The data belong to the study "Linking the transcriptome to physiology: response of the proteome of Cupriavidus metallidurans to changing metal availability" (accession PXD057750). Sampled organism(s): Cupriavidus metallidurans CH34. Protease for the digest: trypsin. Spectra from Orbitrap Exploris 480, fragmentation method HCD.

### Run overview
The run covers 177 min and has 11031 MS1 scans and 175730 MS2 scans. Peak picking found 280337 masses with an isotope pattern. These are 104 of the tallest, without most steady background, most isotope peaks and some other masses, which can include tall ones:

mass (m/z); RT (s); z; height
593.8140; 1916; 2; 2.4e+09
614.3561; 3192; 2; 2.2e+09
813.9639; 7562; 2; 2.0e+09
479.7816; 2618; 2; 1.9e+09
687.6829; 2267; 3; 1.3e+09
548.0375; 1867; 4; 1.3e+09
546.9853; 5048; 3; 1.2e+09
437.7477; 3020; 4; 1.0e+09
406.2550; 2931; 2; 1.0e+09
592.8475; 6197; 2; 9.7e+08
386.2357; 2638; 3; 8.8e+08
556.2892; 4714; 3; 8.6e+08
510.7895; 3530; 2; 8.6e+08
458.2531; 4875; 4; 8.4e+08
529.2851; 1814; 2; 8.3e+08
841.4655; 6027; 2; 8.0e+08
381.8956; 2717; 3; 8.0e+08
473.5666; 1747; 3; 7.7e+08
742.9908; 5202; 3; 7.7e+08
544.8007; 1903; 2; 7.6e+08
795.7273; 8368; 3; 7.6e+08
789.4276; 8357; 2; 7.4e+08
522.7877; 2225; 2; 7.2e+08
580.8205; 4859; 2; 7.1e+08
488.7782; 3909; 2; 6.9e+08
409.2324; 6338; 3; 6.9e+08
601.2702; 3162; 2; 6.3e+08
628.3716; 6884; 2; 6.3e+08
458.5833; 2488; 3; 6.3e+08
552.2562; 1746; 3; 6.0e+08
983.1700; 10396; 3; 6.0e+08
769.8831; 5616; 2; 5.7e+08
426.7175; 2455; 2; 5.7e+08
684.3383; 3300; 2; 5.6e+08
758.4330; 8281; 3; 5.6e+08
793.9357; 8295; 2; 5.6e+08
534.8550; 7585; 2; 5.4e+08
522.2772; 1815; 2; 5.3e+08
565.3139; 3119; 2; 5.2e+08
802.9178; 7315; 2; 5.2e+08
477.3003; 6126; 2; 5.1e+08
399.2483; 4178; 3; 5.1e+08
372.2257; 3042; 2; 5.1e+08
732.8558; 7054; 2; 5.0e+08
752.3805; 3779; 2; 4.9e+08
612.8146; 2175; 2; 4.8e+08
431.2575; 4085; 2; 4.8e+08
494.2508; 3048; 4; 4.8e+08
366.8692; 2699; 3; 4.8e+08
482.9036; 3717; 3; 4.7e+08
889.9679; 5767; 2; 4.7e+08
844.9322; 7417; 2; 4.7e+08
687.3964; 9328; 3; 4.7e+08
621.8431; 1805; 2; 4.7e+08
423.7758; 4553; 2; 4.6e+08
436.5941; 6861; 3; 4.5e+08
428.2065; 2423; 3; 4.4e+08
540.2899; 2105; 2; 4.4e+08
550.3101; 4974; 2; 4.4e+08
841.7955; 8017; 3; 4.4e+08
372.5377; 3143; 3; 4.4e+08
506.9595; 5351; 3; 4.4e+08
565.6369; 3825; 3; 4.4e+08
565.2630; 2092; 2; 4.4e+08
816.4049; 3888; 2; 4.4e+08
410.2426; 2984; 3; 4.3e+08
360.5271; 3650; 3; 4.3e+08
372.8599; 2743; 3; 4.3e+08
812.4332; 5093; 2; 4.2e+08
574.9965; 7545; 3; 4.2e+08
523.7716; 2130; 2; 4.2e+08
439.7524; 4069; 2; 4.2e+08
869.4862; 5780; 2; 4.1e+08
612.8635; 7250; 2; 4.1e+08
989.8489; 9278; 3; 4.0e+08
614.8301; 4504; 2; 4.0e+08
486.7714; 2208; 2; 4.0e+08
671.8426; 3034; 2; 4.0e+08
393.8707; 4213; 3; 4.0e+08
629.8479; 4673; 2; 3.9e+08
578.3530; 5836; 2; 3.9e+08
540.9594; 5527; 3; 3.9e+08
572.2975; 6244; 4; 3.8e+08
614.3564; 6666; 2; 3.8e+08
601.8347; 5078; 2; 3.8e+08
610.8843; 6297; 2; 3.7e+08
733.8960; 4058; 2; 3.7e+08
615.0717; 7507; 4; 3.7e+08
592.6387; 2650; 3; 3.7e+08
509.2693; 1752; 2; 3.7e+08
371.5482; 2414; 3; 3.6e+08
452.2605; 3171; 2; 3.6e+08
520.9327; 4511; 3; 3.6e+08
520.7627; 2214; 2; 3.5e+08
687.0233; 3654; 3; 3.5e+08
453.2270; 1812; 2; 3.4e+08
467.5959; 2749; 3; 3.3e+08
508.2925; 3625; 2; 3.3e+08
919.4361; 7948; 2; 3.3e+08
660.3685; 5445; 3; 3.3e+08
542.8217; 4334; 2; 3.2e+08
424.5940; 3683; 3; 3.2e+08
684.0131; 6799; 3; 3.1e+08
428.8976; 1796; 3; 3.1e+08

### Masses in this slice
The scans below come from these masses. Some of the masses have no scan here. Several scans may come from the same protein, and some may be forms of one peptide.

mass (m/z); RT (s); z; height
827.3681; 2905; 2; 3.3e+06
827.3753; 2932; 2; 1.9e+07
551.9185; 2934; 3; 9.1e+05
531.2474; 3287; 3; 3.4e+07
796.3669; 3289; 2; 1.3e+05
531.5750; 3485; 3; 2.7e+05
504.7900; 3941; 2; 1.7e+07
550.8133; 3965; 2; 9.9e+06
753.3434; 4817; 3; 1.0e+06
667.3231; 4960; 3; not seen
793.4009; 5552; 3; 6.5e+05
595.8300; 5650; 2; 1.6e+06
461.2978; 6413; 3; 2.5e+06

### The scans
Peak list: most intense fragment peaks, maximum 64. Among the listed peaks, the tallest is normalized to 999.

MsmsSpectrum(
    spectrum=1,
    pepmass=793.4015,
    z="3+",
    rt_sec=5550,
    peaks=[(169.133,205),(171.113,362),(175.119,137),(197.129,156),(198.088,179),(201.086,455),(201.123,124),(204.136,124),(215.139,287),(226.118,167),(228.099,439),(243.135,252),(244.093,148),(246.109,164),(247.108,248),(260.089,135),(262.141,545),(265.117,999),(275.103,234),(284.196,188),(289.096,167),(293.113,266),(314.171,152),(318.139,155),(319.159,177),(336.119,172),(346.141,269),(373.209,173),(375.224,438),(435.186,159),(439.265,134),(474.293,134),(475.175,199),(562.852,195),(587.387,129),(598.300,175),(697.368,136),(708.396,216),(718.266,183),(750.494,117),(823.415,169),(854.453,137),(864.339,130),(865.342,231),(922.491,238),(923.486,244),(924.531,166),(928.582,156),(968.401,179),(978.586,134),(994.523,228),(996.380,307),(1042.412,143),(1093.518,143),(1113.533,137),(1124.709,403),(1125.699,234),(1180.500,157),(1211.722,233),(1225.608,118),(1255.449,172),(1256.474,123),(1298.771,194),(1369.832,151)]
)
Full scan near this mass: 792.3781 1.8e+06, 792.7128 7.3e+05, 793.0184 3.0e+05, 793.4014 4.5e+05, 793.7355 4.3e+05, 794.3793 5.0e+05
Suggested sequence: EYAELDC(+57.02)QASSPVGK(+57.02)VLVIDK, 70%
Ions assigned: internal ASS-H2O = 228.099, internal ASS = 246.109, y2 = 262.141, a2 = 265.117, b2-H2O = 275.103, b2 = 293.113, internal AEL = 314.171, b3-H2O = 346.141, y3 = 375.224, internal PVGK(+57.02) = 439.265, y4 = 474.293, b4-H2O = 475.175, y10++ = 562.852, y5 = 587.387, y8 = 928.582, y10 = 1124.709, y11 = 1211.722, y12 = 1298.771, y13 = 1369.832

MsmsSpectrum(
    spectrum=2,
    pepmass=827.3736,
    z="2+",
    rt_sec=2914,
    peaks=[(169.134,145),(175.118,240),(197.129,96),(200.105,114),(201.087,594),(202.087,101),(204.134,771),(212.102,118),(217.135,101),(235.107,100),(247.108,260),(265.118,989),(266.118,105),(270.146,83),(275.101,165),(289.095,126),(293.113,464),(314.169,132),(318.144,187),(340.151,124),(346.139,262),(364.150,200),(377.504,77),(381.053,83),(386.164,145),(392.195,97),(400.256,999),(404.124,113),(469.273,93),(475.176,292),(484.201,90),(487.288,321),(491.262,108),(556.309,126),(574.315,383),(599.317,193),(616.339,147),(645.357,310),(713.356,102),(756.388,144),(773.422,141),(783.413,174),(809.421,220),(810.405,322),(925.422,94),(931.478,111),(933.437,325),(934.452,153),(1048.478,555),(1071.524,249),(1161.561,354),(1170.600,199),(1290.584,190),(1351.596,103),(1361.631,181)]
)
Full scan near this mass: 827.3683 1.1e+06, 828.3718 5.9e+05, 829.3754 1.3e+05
Suggested sequence: EYAELDC(+57.02)QASSPVGK, 99%
Ions assigned: internal PV-CO = 169.134, internal PV = 197.129, internal QA = 200.105, internal AE = 201.087, y2 = 204.134, internal YA = 235.107, a2 = 265.118, b2-H2O = 275.101, internal C(+57.02)Q = 289.095, b2 = 293.113, internal AEL = 314.169, b3-H2O = 346.139, b3 = 364.150, y4 = 400.256, internal DC(+57.02)Q = 404.124, y5-H2O = 469.273, b4-H2O = 475.176, y5 = 487.288, y6-H2O = 556.309, y6 = 574.315, y7 = 645.357, y8-NH3 = 756.388, y8 = 773.422, y9 = 933.437, y10 = 1048.478, y11 = 1161.561, y12 = 1290.584, y13 = 1361.631

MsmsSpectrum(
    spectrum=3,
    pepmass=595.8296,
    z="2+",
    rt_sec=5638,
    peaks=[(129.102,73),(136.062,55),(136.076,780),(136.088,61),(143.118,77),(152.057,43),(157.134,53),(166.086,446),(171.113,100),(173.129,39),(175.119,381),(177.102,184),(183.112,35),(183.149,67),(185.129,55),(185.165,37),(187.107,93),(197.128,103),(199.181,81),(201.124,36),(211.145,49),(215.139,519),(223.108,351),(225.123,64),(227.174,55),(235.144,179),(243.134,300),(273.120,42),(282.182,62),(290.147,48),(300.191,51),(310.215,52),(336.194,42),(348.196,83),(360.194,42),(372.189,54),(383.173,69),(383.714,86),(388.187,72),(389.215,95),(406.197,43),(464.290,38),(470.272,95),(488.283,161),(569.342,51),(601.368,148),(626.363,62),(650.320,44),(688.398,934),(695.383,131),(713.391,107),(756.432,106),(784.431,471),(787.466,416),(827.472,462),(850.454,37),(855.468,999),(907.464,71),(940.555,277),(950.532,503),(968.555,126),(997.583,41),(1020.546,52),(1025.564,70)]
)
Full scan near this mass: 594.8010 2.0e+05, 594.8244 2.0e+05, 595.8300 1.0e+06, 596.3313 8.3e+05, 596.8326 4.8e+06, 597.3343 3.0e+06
Suggested sequence: VRVDVGSAAIGF, 99%
Ions assigned: y1 = 166.086, y2 = 223.108, y3 = 336.194, b7-H2O++ = 348.196, b8-H2O++ = 383.714, y4-H2O = 389.215, b4 = 470.272, b5 = 569.342, b6 = 626.363, b7-H2O = 695.383, b7 = 713.391, a8 = 756.432, b8 = 784.431, a9 = 827.472, b9 = 855.468, a10 = 940.555, b10-H2O = 950.532, b10 = 968.555, a11 = 997.583, b11 = 1025.564

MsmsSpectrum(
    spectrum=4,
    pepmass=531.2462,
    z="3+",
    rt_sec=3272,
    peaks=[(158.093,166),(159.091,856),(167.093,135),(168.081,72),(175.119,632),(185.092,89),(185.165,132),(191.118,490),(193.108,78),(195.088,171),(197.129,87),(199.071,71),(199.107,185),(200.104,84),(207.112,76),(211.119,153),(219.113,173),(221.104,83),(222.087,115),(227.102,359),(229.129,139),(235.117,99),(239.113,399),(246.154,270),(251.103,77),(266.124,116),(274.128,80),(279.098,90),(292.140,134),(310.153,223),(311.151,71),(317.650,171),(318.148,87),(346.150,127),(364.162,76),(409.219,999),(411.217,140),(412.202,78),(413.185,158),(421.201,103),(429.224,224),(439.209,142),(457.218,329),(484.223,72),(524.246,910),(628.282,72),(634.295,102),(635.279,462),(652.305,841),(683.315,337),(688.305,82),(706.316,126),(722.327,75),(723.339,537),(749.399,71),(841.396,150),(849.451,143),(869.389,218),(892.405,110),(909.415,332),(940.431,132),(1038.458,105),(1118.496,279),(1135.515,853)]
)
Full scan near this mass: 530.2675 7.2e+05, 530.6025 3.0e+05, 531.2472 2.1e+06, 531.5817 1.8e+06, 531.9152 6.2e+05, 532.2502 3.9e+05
Suggested sequence: FATHPEWAQDYAR, 99%
Ions assigned: y1-NH3 = 158.093, imm. W = 159.091, y1 = 175.119, a2 = 191.118, internal PE-CO = 199.107, internal AQ = 200.104, internal TH-CO = 211.119, b2 = 219.113, internal TH-H2O = 221.104, internal PE = 227.102, y2-NH3 = 229.129, internal HP = 235.117, internal TH = 239.113, y2 = 246.154, internal DY-CO = 251.103, internal DY = 279.098, internal ATH-H2O = 292.140, internal ATH = 310.153, y5-H2O++ = 317.650, internal HPE-H2O = 346.150, internal HPE = 364.162, y3 = 409.219, a4 = 429.224, b4-H2O = 439.209, b4 = 457.218, y4 = 524.246, y10-NH3++ = 628.282, y5-H2O = 634.295, y5-NH3 = 635.279, y5 = 652.305, b6 = 683.315, y6-NH3 = 706.316, y6 = 723.339, a7 = 841.396, b7 = 869.389, y7 = 909.415, b8 = 940.431, y8 = 1038.458, y9-NH3 = 1118.496, y9 = 1135.515

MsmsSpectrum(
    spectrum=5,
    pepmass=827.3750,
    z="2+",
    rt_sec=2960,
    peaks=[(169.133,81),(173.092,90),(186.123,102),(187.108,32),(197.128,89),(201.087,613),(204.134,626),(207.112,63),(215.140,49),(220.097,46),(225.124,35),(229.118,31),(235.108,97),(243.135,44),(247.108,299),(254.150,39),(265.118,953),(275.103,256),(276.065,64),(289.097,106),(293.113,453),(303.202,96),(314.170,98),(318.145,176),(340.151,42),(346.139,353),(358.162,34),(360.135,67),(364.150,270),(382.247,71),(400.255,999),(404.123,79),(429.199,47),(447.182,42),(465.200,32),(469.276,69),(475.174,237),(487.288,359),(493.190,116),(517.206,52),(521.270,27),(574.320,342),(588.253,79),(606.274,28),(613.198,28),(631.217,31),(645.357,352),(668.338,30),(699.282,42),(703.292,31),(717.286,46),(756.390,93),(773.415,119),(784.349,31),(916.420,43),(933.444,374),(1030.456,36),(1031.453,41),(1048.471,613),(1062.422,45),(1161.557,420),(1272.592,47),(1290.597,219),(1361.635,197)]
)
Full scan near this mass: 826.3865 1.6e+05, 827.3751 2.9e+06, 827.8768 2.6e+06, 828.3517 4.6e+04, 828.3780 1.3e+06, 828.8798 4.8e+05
The same precursor as scan 2. The peaks in common include scan 2's y6, y7, y8, y9, y10, y11, y12 and y13.
Suggested sequence: EYAELDC(+57.02)QASSPVGK, 99%
Ions assigned: internal PV-CO = 169.133, internal AE-CO = 173.092, y2-H2O = 186.123, y2-NH3 = 187.108, internal PV = 197.128, internal AE = 201.087, y2 = 204.134, internal YA-CO = 207.112, internal EL-CO = 215.140, internal EL-H2O = 225.124, internal LD = 229.118, internal YA = 235.108, internal EL = 243.135, internal PVG = 254.150, a2 = 265.118, b2-H2O = 275.103, internal DC(+57.02) = 276.065, internal C(+57.02)Q = 289.097, b2 = 293.113, y3 = 303.202, internal AEL = 314.170, internal ELD-H2O = 340.151, b3-H2O = 346.139, internal ELD = 358.162, internal C(+57.02)QA = 360.135, b3 = 364.150, y4-H2O = 382.247, y4 = 400.255, internal DC(+57.02)Q = 404.123, internal AELD = 429.199, a4 = 465.200, y5-H2O = 469.276, y5 = 487.288, b4 = 493.190, internal LDC(+57.02)Q = 517.206, y6 = 574.320, b5 = 606.274, y7 = 645.357, b6-H2O = 703.292, y8-NH3 = 756.390, y8 = 773.415, y9-NH3 = 916.420, y9 = 933.444, y10-H2O = 1030.456, y10-NH3 = 1031.453, y10 = 1048.471, b9-H2O = 1062.422, y11 = 1161.557, y12-H2O = 1272.592, y12 = 1290.597, y13 = 1361.635

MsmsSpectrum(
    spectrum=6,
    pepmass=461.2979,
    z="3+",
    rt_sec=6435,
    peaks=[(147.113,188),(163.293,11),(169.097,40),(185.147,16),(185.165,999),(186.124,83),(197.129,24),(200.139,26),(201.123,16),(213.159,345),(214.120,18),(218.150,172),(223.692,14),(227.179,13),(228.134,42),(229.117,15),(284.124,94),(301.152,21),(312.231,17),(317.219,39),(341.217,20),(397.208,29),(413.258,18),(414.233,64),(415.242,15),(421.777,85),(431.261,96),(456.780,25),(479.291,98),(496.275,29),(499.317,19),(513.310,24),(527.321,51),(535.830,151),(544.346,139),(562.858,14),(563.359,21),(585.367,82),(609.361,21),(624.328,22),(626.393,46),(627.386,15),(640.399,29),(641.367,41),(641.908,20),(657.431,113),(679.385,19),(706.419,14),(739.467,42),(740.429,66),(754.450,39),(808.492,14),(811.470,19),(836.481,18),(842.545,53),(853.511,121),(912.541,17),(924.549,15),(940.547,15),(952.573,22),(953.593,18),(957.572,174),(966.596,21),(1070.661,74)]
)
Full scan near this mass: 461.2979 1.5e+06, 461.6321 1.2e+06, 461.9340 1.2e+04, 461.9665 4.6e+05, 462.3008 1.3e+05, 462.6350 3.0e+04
Suggested sequence: VLVIDK(+57.02)ILNVAK, 90%
Ions assigned: y1 = 147.113, a2 = 185.165, internal NV-CO = 186.124, y2-H2O = 200.139, y2-NH3 = 201.123, b2 = 213.159, internal NV = 214.120, y2 = 218.150, internal LN = 228.134, internal ID = 229.117, internal DK(+57.02) = 301.152, b3 = 312.231, y3 = 317.219, internal ILN = 341.217, y4-NH3 = 414.233, y7++ = 421.777, y4 = 431.261, y8++ = 479.291, y5-NH3 = 527.321, y9++ = 535.830, y5 = 544.346, y10++ = 585.367, y6-NH3 = 640.399, y11++ = 641.908, y6 = 657.431, y7 = 842.545, y8-NH3 = 940.547, y8 = 957.572, y9 = 1070.661

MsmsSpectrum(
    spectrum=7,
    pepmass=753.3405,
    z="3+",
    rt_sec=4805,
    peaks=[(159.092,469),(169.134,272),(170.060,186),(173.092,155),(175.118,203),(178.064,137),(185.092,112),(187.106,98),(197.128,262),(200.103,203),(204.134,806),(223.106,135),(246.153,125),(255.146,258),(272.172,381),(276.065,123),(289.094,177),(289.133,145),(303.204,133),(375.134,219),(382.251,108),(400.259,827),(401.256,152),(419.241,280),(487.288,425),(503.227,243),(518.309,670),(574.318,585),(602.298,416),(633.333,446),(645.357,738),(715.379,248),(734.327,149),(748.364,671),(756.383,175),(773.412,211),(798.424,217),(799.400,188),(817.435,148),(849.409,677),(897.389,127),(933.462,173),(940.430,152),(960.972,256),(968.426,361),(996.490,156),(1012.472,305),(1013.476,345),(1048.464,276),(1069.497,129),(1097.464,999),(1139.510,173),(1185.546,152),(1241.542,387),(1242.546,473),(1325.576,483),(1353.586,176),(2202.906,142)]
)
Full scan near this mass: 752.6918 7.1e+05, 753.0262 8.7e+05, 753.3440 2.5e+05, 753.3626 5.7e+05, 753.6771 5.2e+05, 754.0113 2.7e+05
Relative to scan 5, this peptide measures about 604.26 Da heavier. Recurring here: that scan's y3, y4, y5, y6, y7, y8, y9 and y10. Shifted by that mass: scan 5's b2 to 897.389 (b6 here), b3 to 968.426 (b7 here), b4 to 1097.464 (b8 here).
Suggested sequence: WFDREYAELDC(+57.02)QASSPVGK, 90%
Ions assigned: imm. W = 159.092, internal PV-CO = 169.134, internal SP = 185.092, y2-NH3 = 187.106, internal PV = 197.128, internal QA = 200.103, y2 = 204.134, internal DC(+57.02) = 276.065, internal C(+57.02)Q = 289.094, y3 = 303.204, y4 = 400.259, y5 = 487.288, y6 = 574.318, y7 = 645.357, b5 = 734.327, y8-NH3 = 756.383, y8 = 773.412, b6 = 897.389, y9 = 933.462, a7 = 940.430, b7 = 968.426, y10 = 1048.464, b8 = 1097.464, b10 = 1325.576

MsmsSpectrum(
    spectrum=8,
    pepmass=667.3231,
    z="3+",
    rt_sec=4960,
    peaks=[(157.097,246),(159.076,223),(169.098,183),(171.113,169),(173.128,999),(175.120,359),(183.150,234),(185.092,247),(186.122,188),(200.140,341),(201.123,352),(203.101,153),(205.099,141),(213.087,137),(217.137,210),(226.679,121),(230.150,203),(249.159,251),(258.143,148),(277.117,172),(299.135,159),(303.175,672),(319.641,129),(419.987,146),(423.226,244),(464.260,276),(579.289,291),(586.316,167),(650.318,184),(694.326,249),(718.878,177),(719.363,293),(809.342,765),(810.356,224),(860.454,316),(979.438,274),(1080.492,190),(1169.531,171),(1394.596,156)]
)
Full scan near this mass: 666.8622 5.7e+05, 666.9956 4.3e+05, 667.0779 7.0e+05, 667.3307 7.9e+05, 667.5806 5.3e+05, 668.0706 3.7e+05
Suggested sequence: unassigned

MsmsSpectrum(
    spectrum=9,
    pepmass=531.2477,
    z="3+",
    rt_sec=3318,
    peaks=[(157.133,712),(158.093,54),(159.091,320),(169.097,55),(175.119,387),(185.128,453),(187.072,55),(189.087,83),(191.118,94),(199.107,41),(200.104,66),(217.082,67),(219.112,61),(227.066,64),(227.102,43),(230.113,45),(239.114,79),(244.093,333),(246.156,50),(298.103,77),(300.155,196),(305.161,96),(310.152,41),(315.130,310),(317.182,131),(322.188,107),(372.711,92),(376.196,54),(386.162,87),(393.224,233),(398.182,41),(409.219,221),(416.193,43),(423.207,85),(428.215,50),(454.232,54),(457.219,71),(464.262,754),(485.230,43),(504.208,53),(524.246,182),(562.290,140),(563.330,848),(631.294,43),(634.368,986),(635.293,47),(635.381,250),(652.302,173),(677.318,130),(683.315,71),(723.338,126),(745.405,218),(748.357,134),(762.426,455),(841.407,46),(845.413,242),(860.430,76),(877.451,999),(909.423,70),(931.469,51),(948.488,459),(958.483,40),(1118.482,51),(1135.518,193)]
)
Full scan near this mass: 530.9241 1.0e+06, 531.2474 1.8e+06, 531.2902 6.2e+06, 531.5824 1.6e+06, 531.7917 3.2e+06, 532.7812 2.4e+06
Same precursor as scan 4. Recurring here: that scan's y1, y2, y3, y4, y5, y6, y7 and y9.
Suggested sequence: FATHPEWAQDYAR, 99%
Ions assigned: y1-NH3 = 158.093, imm. W = 159.091, y1 = 175.119, a2 = 191.118, b2 = 219.112, y2 = 246.156, y3 = 409.219, b4 = 457.219, y4 = 524.246, y5 = 652.302, b6 = 683.315, y6 = 723.338, y7 = 909.423, y9-NH3 = 1118.482, y9 = 1135.518
Looks chimeric with: LADQAVAAFR, 2+, precursor 531.29. Ions: b2 = 185.128, b3 = 300.155, y2 = 322.188, y3 = 393.224, b4 = 428.215, y4 = 464.262, y5 = 563.330, y6 = 634.368, y7 = 762.426, y8 = 877.451, y9 = 948.488

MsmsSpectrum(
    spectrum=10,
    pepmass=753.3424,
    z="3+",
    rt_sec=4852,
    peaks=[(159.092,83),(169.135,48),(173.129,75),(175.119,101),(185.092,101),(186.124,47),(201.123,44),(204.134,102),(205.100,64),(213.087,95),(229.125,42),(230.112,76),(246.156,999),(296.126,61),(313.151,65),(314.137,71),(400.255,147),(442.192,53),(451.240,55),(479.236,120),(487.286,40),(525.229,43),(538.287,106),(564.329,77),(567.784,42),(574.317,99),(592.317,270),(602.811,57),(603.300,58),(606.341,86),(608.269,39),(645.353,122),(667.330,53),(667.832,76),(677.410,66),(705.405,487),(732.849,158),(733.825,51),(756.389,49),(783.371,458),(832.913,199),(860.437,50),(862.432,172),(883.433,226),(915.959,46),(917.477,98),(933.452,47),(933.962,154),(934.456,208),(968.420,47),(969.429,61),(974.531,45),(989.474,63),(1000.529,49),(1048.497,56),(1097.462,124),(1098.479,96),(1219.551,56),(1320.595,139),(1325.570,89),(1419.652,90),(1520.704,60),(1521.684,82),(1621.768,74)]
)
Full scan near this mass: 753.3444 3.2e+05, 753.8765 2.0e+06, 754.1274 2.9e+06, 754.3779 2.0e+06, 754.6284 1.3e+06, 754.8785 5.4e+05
Same precursor as scan 7. The peaks in common include scan 7's b8, b10, y2, y4, y5, y6, y7 and y9.
Suggested sequence: WFDREYAELDC(+57.02)QASSPVGK, 90%
Ions assigned: imm. W = 159.092, y2-H2O = 186.124, y2 = 204.134, y4 = 400.255, y5 = 487.286, y6 = 574.317, y7 = 645.353, y8-NH3 = 756.389, y9 = 933.452, b7 = 968.420, b8 = 1097.462, b10 = 1325.570
Looks chimeric with: VNAGHLIPDTQTTVTMEEGRPAYVADAR, 4+, precursor 753.88. Ions: y1 = 175.119, y2 = 246.156, b5 = 479.236, b6 = 592.317, b7 = 705.405, y8 = 862.432, b9 = 917.477

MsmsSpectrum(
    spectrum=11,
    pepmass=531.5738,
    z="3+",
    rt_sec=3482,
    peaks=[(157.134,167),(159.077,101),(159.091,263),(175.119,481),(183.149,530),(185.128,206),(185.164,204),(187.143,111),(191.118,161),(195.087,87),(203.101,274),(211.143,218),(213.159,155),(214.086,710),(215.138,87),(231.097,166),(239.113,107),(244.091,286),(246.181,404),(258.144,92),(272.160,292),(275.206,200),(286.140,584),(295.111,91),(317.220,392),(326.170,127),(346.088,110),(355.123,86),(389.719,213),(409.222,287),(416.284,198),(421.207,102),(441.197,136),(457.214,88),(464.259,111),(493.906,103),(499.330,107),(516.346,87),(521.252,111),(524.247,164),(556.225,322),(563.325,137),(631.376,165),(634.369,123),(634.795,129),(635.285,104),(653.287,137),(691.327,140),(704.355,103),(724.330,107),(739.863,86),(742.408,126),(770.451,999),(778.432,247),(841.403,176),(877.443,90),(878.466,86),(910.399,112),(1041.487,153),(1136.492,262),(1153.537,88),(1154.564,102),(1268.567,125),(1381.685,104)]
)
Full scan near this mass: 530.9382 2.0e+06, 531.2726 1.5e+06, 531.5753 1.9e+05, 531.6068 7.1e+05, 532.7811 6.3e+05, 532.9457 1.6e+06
Compared with scan 9, the neutral mass is about 0.98 Da heavier. Shared peaks include that scan's b4, y1, y3 and y4. Shifted by that mass: scan 9's y5 to 653.287, y6 to 724.330, y7 to 910.399, y9 to 1136.492.
Suggested sequence: FATHPEWAQ(+0.98)DYAR, 99%
Ions assigned: imm. W = 159.091, y1 = 175.119, a2 = 191.118, y3 = 409.222, b4 = 457.214, y4 = 524.247, y5-H2O = 635.285, y5 = 653.287, y6 = 724.330, y7 = 910.399, y9 = 1136.492

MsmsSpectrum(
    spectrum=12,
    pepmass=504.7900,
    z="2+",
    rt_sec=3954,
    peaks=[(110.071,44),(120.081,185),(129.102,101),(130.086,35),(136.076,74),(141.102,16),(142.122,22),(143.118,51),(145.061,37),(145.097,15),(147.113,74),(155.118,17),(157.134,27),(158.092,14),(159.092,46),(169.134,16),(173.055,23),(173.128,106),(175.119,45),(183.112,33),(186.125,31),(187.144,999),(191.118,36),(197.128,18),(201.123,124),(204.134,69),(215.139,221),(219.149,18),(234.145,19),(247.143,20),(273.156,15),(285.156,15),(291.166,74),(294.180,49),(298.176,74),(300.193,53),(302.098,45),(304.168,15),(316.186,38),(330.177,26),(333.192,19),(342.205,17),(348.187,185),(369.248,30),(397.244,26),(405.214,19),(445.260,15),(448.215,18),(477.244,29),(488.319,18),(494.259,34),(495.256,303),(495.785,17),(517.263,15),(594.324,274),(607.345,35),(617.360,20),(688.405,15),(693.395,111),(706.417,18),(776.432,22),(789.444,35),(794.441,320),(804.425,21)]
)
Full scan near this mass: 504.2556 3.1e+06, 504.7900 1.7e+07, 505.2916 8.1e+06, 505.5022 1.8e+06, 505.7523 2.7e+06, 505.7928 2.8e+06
Suggested sequence: TLTVVFGSGK, 99%
Ions assigned: imm. F = 120.081, y1-H2O = 129.102, y1-NH3 = 130.086, internal GS = 145.061, y1 = 147.113, internal TV-CO = 173.128, internal TV-H2O = 183.112, y2-H2O = 186.125, a2 = 187.144, b2-H2O = 197.128, internal TV = 201.123, y2 = 204.134, b2 = 215.139, internal VF-CO = 219.149, internal VF = 247.143, y3-H2O = 273.156, y3 = 291.166, b3-H2O = 298.176, internal TVV = 300.193, internal VFG = 304.168, b3 = 316.186, y4-H2O = 330.177, y4 = 348.187, b4-H2O = 397.244, y9-H2O++ = 445.260, y5-H2O = 477.244, y5 = 495.256, parent-H2O++ = 495.785, y6 = 594.324, y7 = 693.395, y8-H2O = 776.432, y8 = 794.441

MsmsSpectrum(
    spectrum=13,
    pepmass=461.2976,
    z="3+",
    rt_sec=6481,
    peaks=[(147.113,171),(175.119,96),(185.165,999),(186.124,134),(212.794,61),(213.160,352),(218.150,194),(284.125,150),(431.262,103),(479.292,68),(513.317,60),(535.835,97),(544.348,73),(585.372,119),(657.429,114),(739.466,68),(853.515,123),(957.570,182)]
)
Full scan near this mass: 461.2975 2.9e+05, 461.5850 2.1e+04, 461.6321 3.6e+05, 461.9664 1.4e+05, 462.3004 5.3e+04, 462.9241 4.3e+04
Same precursor as scan 6. The peaks in common include scan 6's y2, y4, y5, y6, y8, y8++, y9++ and y10++.
Suggested sequence: VLVIDK(+57.02)ILNVAK, 70%
Ions assigned: y1 = 147.113, a2 = 185.165, b2 = 213.160, y2 = 218.150, y4 = 431.262, y8++ = 479.292, y9++ = 535.835, y5 = 544.348, y10++ = 585.372, y6 = 657.429, y8 = 957.570

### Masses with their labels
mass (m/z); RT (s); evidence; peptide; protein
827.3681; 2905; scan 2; EYAELDC(+57.02)QASSPVGK; Uncharacterized protein (Q1LK17)
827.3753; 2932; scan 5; EYAELDC(+57.02)QASSPVGK; Uncharacterized protein (Q1LK17)
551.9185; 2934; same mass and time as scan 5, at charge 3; EYAELDC(+57.02)QASSPVGK; Uncharacterized protein (Q1LK17)
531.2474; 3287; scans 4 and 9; FATHPEWAQDYAR; Uncharacterized protein (Q1LK17)
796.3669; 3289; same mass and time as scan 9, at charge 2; FATHPEWAQDYAR; Uncharacterized protein (Q1LK17)
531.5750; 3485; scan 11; FATHPEWAQ(+0.98)DYAR; Uncharacterized protein (Q1LK17)
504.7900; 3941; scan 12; TLTVVFGSGK; Uncharacterized protein (Q1LK17)
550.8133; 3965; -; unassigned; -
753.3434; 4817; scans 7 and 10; WFDREYAELDC(+57.02)QASSPVGK; Uncharacterized protein (Q1LK17)
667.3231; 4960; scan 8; unassigned; -
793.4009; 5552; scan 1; EYAELDC(+57.02)QASSPVGK(+57.02)VLVIDK (uncertain); Uncharacterized protein (Q1LK17), if the peptide is right
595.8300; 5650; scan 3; VRVDVGSAAIGF; Uncharacterized protein (Q1LK17)
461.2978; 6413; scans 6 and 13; VLVIDK(+57.02)ILNVAK; Uncharacterized protein (Q1LK17)

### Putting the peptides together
- Scans 2, 3, 4, 5, 6, 7, 9, 10, 11 and 12: 6 peptides of Uncharacterized protein (Rmet_2632, Q1LK17). These scans cover residues 4-13, 35-65, 72-84 and 95-106 of its 106 residues. Scans 1 and 13 may belong here too.